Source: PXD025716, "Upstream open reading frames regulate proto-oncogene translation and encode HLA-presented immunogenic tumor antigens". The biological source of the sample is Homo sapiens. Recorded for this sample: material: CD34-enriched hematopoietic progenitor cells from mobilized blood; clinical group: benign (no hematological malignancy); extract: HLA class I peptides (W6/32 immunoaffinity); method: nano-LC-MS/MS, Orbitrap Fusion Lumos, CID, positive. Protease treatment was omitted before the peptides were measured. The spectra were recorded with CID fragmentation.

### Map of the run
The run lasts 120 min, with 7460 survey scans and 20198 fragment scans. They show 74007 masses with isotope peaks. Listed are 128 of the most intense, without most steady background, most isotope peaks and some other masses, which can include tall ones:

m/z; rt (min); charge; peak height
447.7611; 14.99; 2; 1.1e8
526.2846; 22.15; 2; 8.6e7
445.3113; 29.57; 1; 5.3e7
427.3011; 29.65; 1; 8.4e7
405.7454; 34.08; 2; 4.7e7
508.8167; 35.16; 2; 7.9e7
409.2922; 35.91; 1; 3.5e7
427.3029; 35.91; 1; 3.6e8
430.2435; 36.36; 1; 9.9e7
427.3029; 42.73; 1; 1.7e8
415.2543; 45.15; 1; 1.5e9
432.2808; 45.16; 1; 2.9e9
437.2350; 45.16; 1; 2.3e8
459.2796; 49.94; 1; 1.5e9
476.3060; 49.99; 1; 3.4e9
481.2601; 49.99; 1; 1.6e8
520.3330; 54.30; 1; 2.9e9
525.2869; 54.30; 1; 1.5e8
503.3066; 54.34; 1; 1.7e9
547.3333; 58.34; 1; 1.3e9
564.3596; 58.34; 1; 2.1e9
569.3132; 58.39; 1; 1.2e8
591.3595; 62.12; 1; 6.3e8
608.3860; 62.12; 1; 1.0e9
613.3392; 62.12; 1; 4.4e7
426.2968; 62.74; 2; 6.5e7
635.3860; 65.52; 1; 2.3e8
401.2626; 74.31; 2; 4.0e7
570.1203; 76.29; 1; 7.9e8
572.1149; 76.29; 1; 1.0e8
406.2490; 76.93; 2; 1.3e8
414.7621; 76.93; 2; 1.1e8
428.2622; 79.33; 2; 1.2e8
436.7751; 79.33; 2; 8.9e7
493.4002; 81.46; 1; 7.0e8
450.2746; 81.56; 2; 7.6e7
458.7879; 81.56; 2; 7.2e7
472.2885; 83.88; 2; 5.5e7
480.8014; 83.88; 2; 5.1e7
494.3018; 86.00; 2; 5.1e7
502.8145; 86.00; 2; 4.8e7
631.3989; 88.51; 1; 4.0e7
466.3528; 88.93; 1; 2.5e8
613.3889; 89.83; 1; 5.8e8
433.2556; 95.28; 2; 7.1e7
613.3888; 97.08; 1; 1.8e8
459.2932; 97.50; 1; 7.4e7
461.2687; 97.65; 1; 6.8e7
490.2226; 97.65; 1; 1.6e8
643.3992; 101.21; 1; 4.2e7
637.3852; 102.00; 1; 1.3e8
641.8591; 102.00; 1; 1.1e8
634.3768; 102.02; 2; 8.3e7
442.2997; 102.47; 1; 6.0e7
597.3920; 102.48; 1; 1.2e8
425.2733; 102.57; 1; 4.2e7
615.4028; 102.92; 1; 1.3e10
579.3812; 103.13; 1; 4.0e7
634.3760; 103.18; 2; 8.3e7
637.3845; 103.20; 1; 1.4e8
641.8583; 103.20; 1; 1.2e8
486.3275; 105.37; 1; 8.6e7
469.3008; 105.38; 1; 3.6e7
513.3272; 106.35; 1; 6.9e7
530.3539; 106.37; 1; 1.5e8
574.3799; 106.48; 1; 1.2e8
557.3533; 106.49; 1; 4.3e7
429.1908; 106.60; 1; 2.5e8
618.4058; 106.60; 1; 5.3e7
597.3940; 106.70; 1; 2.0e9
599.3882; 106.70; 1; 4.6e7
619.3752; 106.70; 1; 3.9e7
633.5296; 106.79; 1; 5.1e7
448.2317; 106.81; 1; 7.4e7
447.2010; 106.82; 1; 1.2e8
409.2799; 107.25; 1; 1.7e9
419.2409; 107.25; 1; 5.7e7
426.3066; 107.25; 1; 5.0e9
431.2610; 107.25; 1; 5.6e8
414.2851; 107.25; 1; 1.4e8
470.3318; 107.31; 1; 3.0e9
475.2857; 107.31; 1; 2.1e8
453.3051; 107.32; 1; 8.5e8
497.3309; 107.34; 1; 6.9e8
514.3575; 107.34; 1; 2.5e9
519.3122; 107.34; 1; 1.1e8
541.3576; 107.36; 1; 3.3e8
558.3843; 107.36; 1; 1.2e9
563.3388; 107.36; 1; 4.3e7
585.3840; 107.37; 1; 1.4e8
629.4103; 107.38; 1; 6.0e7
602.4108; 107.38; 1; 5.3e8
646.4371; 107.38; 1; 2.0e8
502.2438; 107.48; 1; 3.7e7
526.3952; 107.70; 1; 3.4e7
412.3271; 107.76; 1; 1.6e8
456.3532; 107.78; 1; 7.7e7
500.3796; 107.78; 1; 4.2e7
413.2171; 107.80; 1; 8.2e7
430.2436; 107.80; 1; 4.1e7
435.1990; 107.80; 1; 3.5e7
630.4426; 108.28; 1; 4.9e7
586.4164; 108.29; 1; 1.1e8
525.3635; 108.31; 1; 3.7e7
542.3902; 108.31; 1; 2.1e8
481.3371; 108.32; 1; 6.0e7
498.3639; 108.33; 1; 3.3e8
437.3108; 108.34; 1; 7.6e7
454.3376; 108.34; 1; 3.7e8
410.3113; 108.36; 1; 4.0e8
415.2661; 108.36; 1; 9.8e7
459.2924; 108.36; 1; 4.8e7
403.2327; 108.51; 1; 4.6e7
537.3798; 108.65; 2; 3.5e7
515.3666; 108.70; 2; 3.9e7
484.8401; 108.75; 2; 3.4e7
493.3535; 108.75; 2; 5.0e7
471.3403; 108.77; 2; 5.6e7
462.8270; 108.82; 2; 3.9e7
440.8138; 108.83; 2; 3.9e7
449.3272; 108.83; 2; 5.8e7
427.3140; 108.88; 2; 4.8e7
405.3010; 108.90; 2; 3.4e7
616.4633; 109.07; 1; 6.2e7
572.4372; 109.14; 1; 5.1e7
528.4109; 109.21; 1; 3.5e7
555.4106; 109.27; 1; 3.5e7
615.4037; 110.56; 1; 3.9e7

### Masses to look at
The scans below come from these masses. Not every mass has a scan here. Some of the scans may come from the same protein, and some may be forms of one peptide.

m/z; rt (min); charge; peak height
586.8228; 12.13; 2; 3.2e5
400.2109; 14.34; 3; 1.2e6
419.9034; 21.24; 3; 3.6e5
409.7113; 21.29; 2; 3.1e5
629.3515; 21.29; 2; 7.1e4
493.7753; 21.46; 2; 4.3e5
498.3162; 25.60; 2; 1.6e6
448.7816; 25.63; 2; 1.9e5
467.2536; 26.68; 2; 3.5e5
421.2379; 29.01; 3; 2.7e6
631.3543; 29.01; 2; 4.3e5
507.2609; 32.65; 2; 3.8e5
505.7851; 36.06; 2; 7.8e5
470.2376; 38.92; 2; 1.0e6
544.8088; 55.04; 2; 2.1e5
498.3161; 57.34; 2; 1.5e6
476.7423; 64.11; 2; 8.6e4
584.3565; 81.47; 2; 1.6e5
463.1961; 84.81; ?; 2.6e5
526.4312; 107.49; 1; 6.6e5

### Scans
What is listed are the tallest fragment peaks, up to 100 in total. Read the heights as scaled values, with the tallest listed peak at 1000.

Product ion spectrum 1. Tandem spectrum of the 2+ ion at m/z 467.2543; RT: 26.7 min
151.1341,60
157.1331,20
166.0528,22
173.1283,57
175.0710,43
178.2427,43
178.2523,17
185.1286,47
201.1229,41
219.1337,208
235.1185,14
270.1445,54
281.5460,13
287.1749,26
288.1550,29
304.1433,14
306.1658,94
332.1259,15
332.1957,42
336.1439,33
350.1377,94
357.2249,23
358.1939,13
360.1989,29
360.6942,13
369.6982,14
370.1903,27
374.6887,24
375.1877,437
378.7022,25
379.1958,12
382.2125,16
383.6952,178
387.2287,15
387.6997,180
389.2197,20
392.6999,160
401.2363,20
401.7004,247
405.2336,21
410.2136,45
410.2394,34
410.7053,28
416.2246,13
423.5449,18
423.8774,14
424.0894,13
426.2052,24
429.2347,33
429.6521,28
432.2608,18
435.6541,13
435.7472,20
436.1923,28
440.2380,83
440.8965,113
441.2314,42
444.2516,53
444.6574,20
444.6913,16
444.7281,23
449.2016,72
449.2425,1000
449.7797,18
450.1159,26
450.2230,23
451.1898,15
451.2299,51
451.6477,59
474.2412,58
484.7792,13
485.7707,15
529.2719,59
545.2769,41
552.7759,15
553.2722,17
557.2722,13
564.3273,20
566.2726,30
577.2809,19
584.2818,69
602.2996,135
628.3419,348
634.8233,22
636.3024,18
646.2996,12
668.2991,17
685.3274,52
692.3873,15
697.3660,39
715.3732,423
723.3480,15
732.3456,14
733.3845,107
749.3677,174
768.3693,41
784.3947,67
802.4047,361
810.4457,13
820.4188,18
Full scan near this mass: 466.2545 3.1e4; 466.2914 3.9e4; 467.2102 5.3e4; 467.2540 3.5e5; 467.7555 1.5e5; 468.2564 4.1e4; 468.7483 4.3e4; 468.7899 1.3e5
Match: VTRSSPSSL, high, 98%
Fragment annotation:
m/z 219.1337: y2
m/z 306.1658: y3
m/z 577.2809: y6
m/z 733.3845: y7
m/z 201.1229: b2
m/z 357.2249: b3
m/z 444.2516: b4
m/z 628.3419: b6
m/z 715.3732: b7
m/z 358.1939: b7++
m/z 802.4047: b8
m/z 288.1550: y3-H2O
m/z 697.3660: b7-H2O
m/z 784.3947: b8-H2O
m/z 392.6999: b8-H2O++
m/z 173.1283: a2

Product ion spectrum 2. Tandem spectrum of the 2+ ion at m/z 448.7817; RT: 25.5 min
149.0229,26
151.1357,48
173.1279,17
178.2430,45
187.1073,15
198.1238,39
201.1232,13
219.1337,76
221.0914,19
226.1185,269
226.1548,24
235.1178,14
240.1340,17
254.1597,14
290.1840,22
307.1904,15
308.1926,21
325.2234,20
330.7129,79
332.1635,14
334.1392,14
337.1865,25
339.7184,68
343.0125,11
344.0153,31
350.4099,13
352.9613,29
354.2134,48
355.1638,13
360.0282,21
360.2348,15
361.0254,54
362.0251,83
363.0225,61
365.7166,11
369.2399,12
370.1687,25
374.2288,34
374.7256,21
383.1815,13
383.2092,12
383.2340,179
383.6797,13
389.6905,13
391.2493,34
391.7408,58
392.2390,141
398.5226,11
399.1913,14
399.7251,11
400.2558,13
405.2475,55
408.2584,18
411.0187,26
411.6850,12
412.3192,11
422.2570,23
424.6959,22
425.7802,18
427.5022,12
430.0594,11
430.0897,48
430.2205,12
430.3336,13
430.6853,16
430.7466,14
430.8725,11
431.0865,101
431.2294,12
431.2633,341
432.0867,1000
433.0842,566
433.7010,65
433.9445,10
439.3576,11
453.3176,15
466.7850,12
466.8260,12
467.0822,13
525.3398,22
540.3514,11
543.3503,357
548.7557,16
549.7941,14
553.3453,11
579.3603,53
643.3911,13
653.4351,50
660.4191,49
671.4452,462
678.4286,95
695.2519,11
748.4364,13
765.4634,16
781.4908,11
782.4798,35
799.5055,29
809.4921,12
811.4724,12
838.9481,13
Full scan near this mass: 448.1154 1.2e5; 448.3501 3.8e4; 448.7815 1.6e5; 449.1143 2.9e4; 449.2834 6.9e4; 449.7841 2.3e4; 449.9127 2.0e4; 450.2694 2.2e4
Match: PQKPKVSL, high, 99%
Fragment annotation:
m/z 219.1337: y2
m/z 543.3503: y5
m/z 671.4452: y6
m/z 799.5055: y7
m/z 400.2558: y7++
m/z 226.1185: b2
m/z 354.2134: b3
m/z 579.3603: b5
m/z 290.1840: b5++
m/z 678.4286: b6
m/z 339.7184: b6++
m/z 765.4634: b7
m/z 383.2340: b7++
m/z 201.1232: y2-H2O
m/z 525.3398: y5-H2O
m/z 653.4351: y6-H2O
m/z 781.4908: y7-H2O
m/z 782.4798: y7-NH3
m/z 391.2493: y7-H2O++
m/z 391.7408: y7-NH3++
m/z 337.1865: b3-NH3
m/z 660.4191: b6-H2O
m/z 330.7129: b6-H2O++
m/z 748.4364: b7-NH3
m/z 374.2288: b7-H2O++
m/z 198.1238: a2
m/z 325.2234: internal PKV
m/z 453.3176: internal KPKV

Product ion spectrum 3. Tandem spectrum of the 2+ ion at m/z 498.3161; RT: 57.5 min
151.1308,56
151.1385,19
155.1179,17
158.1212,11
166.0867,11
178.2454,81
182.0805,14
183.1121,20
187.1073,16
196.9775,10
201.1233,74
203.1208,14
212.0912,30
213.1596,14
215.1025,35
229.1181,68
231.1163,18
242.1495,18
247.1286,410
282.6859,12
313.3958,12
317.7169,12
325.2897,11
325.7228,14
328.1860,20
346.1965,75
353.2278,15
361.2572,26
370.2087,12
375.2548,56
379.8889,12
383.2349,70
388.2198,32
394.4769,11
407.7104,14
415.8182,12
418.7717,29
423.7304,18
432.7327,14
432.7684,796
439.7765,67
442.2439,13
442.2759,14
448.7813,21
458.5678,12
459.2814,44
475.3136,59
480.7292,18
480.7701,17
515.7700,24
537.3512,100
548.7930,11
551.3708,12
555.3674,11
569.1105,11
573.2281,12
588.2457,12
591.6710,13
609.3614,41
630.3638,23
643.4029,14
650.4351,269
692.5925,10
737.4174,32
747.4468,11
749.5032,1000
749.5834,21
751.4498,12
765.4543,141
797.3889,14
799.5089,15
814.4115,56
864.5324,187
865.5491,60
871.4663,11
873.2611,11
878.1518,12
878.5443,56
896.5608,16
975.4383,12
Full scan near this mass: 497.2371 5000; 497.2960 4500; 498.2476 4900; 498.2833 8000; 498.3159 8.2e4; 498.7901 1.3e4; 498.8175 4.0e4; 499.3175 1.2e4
Match: VPRAILVDL, high, 99%
Fragment annotation:
m/z 247.1286: y2
m/z 346.1965: y3
m/z 459.2814: y4
m/z 643.4029: y6
m/z 799.5089: y7
m/z 896.5608: y8
m/z 448.7813: y8++
m/z 353.2278: b3
m/z 537.3512: b5
m/z 650.4351: b6
m/z 325.7228: b6++
m/z 749.5032: b7
m/z 375.2548: b7++
m/z 864.5324: b8
m/z 432.7684: b8++
m/z 229.1181: y2-H2O
m/z 328.1860: y3-H2O
m/z 878.5443: y8-H2O
m/z 439.7765: y8-H2O++
m/z 187.1073: internal VD-CO
m/z 213.1596: internal LV
m/z 215.1025: internal VD
m/z 551.3708: internal PRAIL

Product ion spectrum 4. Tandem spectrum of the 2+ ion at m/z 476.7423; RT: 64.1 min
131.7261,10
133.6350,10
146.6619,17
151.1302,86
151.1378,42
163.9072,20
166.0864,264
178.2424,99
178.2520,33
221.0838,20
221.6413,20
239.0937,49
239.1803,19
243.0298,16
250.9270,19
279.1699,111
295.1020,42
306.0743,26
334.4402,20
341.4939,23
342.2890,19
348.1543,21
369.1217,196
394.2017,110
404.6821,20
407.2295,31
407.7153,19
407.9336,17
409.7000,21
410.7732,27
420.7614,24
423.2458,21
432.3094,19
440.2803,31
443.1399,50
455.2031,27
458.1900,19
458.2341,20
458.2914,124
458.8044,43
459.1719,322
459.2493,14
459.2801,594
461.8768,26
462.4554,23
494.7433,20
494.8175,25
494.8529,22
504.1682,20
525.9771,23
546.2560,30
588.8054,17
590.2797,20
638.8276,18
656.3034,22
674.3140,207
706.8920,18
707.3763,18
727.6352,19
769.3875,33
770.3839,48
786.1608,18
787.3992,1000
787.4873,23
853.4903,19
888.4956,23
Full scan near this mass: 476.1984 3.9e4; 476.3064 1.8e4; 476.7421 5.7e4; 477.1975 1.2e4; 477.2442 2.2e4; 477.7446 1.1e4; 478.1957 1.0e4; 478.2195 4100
Match: SPYPTQLF, fairly high, 90%
Fragment annotation:
m/z 166.0864: y1
m/z 279.1699: y2
m/z 407.2295: y3
m/z 348.1543: b3
m/z 546.2560: b5
m/z 674.3140: b6
m/z 787.3992: b7
m/z 656.3034: b6-H2O
m/z 769.3875: b7-H2O

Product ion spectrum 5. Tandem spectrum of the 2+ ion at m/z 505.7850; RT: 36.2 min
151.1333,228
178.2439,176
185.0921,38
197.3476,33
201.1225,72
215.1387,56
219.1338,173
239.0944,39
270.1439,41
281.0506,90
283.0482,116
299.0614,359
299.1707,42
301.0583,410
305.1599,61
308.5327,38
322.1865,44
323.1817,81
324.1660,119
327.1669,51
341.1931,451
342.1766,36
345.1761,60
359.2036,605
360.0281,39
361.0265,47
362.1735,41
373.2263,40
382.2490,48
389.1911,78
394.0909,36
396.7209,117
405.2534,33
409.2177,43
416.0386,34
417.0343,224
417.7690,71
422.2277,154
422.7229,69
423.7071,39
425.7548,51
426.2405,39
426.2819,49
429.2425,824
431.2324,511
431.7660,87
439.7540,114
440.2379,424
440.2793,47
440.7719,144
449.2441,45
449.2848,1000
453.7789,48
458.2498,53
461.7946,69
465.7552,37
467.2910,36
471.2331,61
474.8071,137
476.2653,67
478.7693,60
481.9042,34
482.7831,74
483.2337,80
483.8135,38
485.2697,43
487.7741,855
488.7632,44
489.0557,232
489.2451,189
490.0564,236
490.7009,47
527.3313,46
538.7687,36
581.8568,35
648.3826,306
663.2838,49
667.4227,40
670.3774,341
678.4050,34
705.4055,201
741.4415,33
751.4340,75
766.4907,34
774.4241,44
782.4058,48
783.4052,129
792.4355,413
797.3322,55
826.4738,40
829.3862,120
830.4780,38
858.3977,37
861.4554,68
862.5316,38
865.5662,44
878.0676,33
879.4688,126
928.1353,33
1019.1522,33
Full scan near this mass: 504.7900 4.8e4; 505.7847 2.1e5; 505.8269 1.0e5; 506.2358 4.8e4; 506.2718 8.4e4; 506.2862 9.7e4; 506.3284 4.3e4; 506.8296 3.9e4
Match: SPRPPLGSSL, high, 99%
Fragment annotation:
m/z 219.1338: y2
m/z 670.3774: y7
m/z 826.4738: y8
m/z 185.0921: b2
m/z 341.1931: b3
m/z 648.3826: b6
m/z 705.4055: b7
m/z 792.4355: b8
m/z 396.7209: b8++
m/z 879.4688: b9
m/z 440.2379: b9++
m/z 201.1225: y2-H2O
m/z 345.1761: y4-H2O
m/z 323.1817: b3-H2O
m/z 324.1660: b3-NH3
m/z 774.4241: b8-H2O
m/z 861.4554: b9-H2O
m/z 431.2324: b9-H2O++

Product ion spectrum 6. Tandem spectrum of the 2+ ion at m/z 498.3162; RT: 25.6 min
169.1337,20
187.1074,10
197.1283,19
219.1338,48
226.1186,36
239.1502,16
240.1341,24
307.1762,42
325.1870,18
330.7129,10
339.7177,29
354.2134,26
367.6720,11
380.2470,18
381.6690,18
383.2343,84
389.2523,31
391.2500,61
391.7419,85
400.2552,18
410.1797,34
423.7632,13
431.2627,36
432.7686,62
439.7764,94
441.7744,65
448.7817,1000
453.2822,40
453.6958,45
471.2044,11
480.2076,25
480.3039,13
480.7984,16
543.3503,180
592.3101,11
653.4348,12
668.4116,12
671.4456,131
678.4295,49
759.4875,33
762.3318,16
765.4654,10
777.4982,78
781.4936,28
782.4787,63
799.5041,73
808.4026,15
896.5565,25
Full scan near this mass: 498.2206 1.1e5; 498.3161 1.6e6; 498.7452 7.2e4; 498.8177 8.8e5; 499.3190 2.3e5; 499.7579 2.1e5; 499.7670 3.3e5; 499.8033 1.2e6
Relative to scan 2, the neutral mass is about 99.07 Da heavier. Recurring here: that scan's y2, y5, y6, y7 and y7++. Shifted by that mass, divided by the ion's charge: that scan's b2 to 325.1870 (b3 here), b3 to 453.2822 (b4 here), b5 to 678.4295 (b6 here), b5++ to 339.7177 (b6++ here), b6 to 777.4982 (b7 here).
Match: VPQKPKVSL, high, 99%
Fragment annotation:
m/z 219.1338: y2
m/z 543.3503: y5
m/z 671.4456: y6
m/z 799.5041: y7
m/z 400.2552: y7++
m/z 896.5565: y8
m/z 448.7817: y8++
m/z 197.1283: b2
m/z 325.1870: b3
m/z 453.2822: b4
m/z 678.4295: b6
m/z 339.7177: b6++
m/z 777.4982: b7
m/z 389.2523: b7++
m/z 432.7686: b8++
m/z 653.4348: y6-H2O
m/z 781.4936: y7-H2O
m/z 782.4787: y7-NH3
m/z 391.2500: y7-H2O++
m/z 391.7419: y7-NH3++
m/z 439.7764: y8-H2O++
m/z 307.1762: b3-H2O
m/z 330.7129: b6-H2O++
m/z 759.4875: b7-H2O
m/z 380.2470: b7-H2O++
m/z 423.7632: b8-H2O++
m/z 169.1337: a2
m/z 187.1074: internal VS
m/z 226.1186: internal PQ
m/z 354.2134: internal PQK

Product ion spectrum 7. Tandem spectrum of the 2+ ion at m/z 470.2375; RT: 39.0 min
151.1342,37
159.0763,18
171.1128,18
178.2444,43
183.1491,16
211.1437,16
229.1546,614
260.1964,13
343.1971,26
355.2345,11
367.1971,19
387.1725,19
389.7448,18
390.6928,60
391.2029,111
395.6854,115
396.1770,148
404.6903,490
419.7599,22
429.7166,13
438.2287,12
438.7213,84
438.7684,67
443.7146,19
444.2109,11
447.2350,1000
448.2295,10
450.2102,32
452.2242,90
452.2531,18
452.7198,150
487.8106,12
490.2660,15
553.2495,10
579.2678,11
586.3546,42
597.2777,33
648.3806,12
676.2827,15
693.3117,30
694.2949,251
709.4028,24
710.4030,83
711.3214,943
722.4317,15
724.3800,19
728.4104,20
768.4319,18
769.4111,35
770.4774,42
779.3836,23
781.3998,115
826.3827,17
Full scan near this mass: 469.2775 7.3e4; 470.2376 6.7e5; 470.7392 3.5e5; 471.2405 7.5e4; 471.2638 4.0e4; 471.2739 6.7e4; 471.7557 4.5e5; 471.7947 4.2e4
Match: SAGPHFNPL, high, 99%
Fragment annotation:
m/z 229.1546: y2
m/z 343.1971: y3
m/z 490.2660: y4
m/z 724.3800: y6
m/z 781.3998: y7
m/z 391.2029: y7++
m/z 159.0763: b2
m/z 450.2102: b5
m/z 597.2777: b6
m/z 711.3214: b7
m/z 404.6903: b8++
m/z 211.1437: y2-H2O
m/z 579.2678: b6-H2O
m/z 693.3117: b7-H2O
m/z 694.2949: b7-NH3
m/z 395.6854: b8-H2O++
m/z 396.1770: b8-NH3++

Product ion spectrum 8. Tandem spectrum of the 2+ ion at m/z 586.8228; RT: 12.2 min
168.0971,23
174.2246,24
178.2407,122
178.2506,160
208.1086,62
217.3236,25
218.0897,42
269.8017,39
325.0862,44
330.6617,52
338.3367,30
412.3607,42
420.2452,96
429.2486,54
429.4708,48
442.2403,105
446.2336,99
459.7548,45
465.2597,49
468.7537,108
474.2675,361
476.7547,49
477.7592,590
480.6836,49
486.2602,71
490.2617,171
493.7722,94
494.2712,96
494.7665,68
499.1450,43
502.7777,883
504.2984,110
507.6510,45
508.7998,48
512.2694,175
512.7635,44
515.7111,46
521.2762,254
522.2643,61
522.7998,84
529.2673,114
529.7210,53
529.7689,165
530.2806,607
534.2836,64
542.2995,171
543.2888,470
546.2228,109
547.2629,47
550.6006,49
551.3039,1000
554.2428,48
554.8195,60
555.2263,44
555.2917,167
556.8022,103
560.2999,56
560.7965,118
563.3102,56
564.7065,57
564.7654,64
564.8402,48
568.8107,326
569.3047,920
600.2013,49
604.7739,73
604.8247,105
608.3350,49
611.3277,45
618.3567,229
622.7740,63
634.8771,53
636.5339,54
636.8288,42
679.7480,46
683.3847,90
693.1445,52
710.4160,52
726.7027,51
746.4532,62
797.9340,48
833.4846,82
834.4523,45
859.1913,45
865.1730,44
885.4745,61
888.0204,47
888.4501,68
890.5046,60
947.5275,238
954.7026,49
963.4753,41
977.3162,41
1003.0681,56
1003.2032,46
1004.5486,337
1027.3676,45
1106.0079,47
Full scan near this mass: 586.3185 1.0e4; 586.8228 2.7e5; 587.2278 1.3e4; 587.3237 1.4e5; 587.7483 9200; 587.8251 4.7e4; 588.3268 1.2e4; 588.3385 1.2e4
Match: APGGGSKKRDSL, high, 99%
Fragment annotation:
m/z 490.2617: y4
m/z 618.3567: y5
m/z 746.4532: y6
m/z 833.4846: y7
m/z 890.5046: y8
m/z 947.5275: y9
m/z 474.2675: y9++
m/z 1004.5486: y10
m/z 502.7777: y10++
m/z 551.3039: y11++
m/z 555.2917: b7
m/z 683.3847: b8
m/z 420.2452: b9++
m/z 477.7592: b10++
m/z 521.2762: b11++
m/z 465.2597: y9-H2O++
m/z 493.7722: y10-H2O++
m/z 542.2995: y11-H2O++
m/z 208.1086: b3-H2O
m/z 468.7537: b10-H2O++
m/z 512.2694: b11-H2O++
m/z 512.7635: b11-NH3++
m/z 494.2712: y10-H2O++ isotope

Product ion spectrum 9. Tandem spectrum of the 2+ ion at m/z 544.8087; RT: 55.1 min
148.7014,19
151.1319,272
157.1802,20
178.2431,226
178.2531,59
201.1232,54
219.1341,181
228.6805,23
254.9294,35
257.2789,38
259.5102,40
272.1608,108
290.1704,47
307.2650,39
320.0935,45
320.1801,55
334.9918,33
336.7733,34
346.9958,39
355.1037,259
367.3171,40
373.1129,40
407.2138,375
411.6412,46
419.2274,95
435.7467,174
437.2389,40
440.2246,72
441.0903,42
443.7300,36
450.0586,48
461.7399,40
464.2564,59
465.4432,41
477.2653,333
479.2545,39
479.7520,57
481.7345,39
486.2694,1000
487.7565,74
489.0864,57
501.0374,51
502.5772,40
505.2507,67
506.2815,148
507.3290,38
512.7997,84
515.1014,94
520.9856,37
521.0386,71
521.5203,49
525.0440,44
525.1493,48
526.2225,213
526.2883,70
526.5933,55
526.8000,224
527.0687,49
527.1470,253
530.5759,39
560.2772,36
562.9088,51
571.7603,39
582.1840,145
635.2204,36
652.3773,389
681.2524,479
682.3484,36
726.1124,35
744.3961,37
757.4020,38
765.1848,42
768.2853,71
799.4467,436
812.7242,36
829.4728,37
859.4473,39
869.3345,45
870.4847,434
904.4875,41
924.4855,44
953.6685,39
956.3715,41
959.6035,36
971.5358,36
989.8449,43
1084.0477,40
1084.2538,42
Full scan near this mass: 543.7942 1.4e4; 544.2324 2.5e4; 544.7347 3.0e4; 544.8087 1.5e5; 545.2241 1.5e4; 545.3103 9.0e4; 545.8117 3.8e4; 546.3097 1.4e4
Match: RPADVIFATV, high, 99%
Fragment annotation:
m/z 219.1341: y2
m/z 290.1704: y3
m/z 437.2389: y4
m/z 440.2246: b4
m/z 652.3773: b6
m/z 799.4467: b7
m/z 870.4847: b8
m/z 435.7467: b8++
m/z 971.5358: b9
m/z 486.2694: b9++
m/z 201.1232: y2-H2O
m/z 272.1608: y3-H2O
m/z 419.2274: y4-H2O
m/z 477.2653: b9-H2O++

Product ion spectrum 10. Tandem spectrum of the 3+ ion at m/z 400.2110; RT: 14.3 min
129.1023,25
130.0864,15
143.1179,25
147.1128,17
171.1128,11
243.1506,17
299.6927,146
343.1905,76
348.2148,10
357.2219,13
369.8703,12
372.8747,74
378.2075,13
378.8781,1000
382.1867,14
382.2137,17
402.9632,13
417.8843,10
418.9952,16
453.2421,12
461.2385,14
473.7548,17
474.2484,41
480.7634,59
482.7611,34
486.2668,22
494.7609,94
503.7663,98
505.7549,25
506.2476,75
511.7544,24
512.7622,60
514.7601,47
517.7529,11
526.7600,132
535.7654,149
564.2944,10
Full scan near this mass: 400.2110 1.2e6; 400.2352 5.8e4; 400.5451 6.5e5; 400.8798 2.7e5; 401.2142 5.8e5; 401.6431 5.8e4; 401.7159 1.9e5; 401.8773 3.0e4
Match: AVFRGRM[+15.9949]SMK, low, 45%; else AVFRGRMSM[+15.9949]K, low, 40%
These differ only in where the modification sits.
Fragment annotation (best match):
m/z 147.1128: y1
m/z 514.7601: y8++
m/z 564.2944: y9++
m/z 171.1128: b2
m/z 461.2385: b8++
m/z 526.7600: b9++
m/z 129.1023: y1-H2O
m/z 130.0864: y1-NH3
m/z 482.7611: y8-CH4SO++
m/z 505.7549: y8-H2O++
m/z 506.2476: y8-NH3++
m/z 517.7529: b9-H2O++
m/z 143.1179: a2
m/z 378.8781: precursor-CH4SO+++

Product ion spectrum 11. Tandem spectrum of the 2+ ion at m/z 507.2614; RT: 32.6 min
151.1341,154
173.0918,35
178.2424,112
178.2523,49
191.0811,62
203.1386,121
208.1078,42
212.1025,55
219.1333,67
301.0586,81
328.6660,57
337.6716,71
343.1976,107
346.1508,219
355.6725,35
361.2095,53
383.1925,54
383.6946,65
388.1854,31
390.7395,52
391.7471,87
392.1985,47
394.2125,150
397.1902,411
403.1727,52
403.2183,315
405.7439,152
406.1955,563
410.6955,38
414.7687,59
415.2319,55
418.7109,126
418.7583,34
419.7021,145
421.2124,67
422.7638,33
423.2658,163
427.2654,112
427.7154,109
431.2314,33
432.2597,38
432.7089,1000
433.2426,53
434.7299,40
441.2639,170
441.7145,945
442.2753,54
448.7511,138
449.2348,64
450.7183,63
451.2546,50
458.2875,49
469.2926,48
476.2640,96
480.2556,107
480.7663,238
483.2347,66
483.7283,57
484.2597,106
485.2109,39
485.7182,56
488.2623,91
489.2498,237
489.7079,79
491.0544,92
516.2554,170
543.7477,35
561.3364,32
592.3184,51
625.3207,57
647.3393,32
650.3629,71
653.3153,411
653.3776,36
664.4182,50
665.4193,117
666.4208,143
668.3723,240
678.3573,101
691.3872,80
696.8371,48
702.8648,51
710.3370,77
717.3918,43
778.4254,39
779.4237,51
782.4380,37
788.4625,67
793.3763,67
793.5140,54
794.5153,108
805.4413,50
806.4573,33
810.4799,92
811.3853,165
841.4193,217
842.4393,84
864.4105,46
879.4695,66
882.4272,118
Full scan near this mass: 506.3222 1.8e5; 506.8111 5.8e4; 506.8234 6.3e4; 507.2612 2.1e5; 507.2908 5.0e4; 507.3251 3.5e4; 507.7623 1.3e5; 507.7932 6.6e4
Match: [-17.0265]-QPHGIHGTAL, high, 99%
Fragment annotation:
m/z 203.1386: y2
m/z 361.2095: y4
m/z 668.3723: y7
m/z 403.2183: y8++
m/z 346.1508: b3
m/z 403.1727: b4
m/z 516.2554: b5
m/z 653.3153: b6
m/z 710.3370: b7
m/z 355.6725: b7++
m/z 811.3853: b8
m/z 406.1955: b8++
m/z 882.4272: b9
m/z 441.7145: b9++
m/z 343.1976: y4-H2O
m/z 480.2556: y5-H2O
m/z 650.3629: y7-H2O
m/z 394.2125: y8-H2O++
m/z 191.0811: b2-H2O
m/z 793.3763: b8-H2O
m/z 397.1902: b8-H2O++
m/z 864.4105: b9-H2O
m/z 432.7089: b9-H2O++
m/z 488.2623: a5
m/z 625.3207: a6
m/z 173.0918: internal TA

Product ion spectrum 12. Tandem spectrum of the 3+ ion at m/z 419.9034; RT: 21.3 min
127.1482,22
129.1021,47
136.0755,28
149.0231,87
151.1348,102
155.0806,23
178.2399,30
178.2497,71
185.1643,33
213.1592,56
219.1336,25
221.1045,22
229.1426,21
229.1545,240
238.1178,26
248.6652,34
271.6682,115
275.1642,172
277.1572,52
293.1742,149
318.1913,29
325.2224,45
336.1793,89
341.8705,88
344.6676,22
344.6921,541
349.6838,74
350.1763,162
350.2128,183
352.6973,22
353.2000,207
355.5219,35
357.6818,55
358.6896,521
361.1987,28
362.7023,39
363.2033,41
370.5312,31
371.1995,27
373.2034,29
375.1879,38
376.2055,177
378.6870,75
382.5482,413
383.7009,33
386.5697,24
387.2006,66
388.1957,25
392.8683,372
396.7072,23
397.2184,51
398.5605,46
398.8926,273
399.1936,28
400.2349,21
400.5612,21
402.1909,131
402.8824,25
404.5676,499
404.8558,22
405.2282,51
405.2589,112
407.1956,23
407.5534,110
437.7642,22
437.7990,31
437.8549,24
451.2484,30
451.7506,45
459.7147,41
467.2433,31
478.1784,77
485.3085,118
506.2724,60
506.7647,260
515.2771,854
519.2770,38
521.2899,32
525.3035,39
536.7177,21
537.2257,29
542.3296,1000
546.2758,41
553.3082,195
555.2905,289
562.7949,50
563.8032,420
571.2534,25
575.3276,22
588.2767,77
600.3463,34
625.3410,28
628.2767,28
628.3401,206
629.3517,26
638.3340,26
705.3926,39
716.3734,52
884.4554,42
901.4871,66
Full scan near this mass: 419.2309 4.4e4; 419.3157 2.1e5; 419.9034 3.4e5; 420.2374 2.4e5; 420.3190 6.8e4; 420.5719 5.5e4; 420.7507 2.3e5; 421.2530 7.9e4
Match: KPVGGNYGKQPL, high, 99%
Fragment annotation:
m/z 229.1545: y2
m/z 485.3085: y4
m/z 542.3296: y5
m/z 271.6682: y5++
m/z 705.3926: y6
m/z 353.2000: y6++
m/z 467.2433: y9++
m/z 325.2224: b3
m/z 553.3082: b6
m/z 277.1572: b6++
m/z 716.3734: b7
m/z 358.6896: b7++
m/z 387.2006: b8++
m/z 901.4871: b9
m/z 451.2484: b9++
m/z 515.2771: b10++
m/z 563.8032: b11++
m/z 525.3035: y5-NH3
m/z 349.6838: b7-H2O++
m/z 350.1763: b7-NH3++
m/z 378.6870: b8-NH3++
m/z 884.4554: b9-NH3
m/z 506.2724: b10-H2O++
m/z 506.7647: b10-NH3++
m/z 555.2905: b11-NH3++
m/z 629.3517: precursor++
m/z 588.2767: internal PVGGNY
m/z 136.0755: immonium Y

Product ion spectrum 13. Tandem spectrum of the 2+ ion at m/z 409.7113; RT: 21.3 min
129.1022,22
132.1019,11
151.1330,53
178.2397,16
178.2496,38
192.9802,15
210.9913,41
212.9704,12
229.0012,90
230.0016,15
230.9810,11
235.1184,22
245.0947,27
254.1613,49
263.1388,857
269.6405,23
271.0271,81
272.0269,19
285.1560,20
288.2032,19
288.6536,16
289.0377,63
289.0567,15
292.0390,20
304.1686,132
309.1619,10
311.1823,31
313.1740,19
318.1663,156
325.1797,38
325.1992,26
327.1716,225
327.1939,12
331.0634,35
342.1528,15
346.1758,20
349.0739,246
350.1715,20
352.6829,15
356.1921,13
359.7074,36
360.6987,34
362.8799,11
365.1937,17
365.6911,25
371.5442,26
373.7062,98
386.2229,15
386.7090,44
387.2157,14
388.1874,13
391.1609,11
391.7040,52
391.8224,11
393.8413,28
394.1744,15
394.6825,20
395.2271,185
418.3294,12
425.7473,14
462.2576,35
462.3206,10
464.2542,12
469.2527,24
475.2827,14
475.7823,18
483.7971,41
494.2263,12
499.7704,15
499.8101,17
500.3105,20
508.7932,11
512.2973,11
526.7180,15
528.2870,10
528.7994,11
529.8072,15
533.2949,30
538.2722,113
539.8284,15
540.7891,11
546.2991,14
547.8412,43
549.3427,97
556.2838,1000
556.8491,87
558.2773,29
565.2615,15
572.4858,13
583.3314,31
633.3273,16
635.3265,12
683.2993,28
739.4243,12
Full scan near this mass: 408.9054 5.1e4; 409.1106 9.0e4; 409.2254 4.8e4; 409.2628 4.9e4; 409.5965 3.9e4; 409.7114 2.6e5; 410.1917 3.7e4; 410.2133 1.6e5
Match: RPASGSPF, fairly high, 95%
Fragment annotation:
m/z 263.1388: y2
m/z 350.1715: y3
m/z 494.2263: y5
m/z 565.2615: y6
m/z 254.1613: b2
m/z 325.1992: b3
m/z 469.2527: b5
m/z 556.2838: b6
m/z 327.1716: b7++
m/z 538.2722: b6-H2O
m/z 269.6405: b6-H2O++
m/z 635.3265: b7-H2O
m/z 318.1663: b7-H2O++
m/z 528.2870: a6

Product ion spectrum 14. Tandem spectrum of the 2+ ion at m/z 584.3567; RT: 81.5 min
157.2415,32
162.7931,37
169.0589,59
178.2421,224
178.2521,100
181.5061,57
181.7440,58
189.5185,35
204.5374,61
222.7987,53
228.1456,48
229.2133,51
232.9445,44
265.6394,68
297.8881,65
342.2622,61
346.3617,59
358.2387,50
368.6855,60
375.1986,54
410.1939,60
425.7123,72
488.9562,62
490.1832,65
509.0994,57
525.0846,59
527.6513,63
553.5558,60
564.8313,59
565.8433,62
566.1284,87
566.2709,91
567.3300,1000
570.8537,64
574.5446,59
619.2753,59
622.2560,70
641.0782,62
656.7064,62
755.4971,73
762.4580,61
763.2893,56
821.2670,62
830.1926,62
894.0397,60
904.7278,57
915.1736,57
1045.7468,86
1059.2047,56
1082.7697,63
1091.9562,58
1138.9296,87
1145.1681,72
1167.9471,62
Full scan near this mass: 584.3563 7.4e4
Match: unassigned

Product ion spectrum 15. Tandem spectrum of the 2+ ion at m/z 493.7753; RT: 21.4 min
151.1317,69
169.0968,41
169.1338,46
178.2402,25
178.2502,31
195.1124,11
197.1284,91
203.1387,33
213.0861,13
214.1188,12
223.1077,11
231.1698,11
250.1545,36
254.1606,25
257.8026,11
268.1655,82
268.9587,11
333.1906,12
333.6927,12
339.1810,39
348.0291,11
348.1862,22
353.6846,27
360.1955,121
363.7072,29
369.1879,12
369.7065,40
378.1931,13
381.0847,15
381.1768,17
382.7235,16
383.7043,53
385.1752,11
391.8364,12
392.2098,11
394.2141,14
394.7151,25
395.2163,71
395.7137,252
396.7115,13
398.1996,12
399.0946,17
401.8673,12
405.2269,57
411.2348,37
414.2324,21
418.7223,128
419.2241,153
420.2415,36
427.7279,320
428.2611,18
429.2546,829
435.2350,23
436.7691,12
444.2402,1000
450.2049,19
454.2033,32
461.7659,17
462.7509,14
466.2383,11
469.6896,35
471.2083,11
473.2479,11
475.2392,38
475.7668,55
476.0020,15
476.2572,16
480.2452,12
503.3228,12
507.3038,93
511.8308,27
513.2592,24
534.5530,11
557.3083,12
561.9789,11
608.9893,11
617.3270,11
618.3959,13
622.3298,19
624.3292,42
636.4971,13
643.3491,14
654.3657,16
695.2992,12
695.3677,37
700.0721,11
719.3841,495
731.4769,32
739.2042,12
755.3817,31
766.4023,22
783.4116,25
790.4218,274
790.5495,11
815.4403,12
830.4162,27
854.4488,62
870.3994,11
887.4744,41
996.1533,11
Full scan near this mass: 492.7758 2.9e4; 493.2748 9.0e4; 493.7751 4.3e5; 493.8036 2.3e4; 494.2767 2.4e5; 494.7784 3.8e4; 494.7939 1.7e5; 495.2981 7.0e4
Match: VPAPDRKGF, high, 99%
Fragment annotation:
m/z 223.1077: y2
m/z 507.3038: y4
m/z 622.3298: y5
m/z 719.3841: y6
m/z 360.1955: y6++
m/z 790.4218: y7
m/z 395.7137: y7++
m/z 887.4744: y8
m/z 444.2402: y8++
m/z 197.1284: b2
m/z 268.1655: b3
m/z 480.2452: b5
m/z 382.7235: b7++
m/z 411.2348: b8++
m/z 333.1906: y3-H2O
m/z 435.2350: y8-H2O++
m/z 250.1545: b3-H2O
m/z 169.1338: a2
m/z 169.0968: internal PA
m/z 213.0861: internal PD
m/z 369.1879: internal PDR
m/z 381.1768: internal PAPD
Further peaks fit a co-eluting peptide: AVRQAGAEAL, 2+, precursor 493.28. Ions: y2 203.1387, b7 654.3657, b8 783.4116, y8 815.4403, b9 854.4488

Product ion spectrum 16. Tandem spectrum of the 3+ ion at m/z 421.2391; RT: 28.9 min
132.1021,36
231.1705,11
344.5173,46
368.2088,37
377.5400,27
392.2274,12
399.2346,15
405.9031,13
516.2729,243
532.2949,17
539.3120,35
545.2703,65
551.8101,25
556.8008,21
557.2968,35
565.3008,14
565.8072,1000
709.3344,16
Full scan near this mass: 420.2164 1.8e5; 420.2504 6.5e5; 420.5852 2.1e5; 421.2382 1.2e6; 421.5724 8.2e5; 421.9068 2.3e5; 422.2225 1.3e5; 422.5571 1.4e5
Match: SPSGRRVYQVL, fairly high, 90%
Fragment annotation:
m/z 132.1021: y1
m/z 231.1705: y2
m/z 539.3120: y9++
m/z 392.2274: y10+++
m/z 516.2729: b9++
m/z 565.8072: b10++
m/z 556.8008: b10-H2O++
m/z 557.2968: b10-NH3++

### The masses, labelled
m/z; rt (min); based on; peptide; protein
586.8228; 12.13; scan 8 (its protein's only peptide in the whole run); APGGGSKKRDSL; BLOC1S5 (rests on one peptide)
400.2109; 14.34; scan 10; AVFRGRM[+15.9949]SMK (site uncertain); TUBB (or a close relative)
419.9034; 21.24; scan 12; KPVGGNYGKQPL; EIF3CL (or a close relative)
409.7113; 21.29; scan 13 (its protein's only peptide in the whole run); RPASGSPF; UHRF1 (rests on one peptide)
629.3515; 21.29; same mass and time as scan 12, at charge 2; KPVGGNYGKQPL; EIF3CL (or a close relative)
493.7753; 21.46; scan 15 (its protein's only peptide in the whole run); VPAPDRKGF; PADI4 (rests on one peptide)
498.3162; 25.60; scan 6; VPQKPKVSL; FCER1A
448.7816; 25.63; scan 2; PQKPKVSL; FCER1A
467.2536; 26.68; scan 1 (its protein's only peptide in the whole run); VTRSSPSSL; EPHB4 (rests on one peptide)
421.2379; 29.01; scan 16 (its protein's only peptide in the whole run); SPSGRRVYQVL; ZSWIM7 (rests on one peptide)
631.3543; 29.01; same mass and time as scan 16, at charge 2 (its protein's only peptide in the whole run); SPSGRRVYQVL; ZSWIM7 (rests on one peptide)
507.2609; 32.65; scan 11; [-17.0265]-QPHGIHGTAL; PPP1R8
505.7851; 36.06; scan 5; SPRPPLGSSL; KDM2B
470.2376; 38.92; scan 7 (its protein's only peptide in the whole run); SAGPHFNPL; SOD1 (rests on one peptide)
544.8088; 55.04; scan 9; RPADVIFATV; MCM7
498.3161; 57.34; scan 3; VPRAILVDL; TUBB (or a close relative)
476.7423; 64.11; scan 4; SPYPTQLF; ELF1
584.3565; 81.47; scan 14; unknown; -
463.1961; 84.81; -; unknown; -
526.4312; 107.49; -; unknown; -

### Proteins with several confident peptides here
- Scans 2 and 6: 2 peptides of High affinity immunoglobulin epsilon receptor subunit alpha (FCER1A, P12319). These scans cover residues 26-34 of its 257 residues.
- Scans 3 and 10: 2 peptides of Tubulin beta chain (TUBB, P07437). These scans cover residues 60-68 and 315-324 of its 444 residues. Each could also come from a close relative.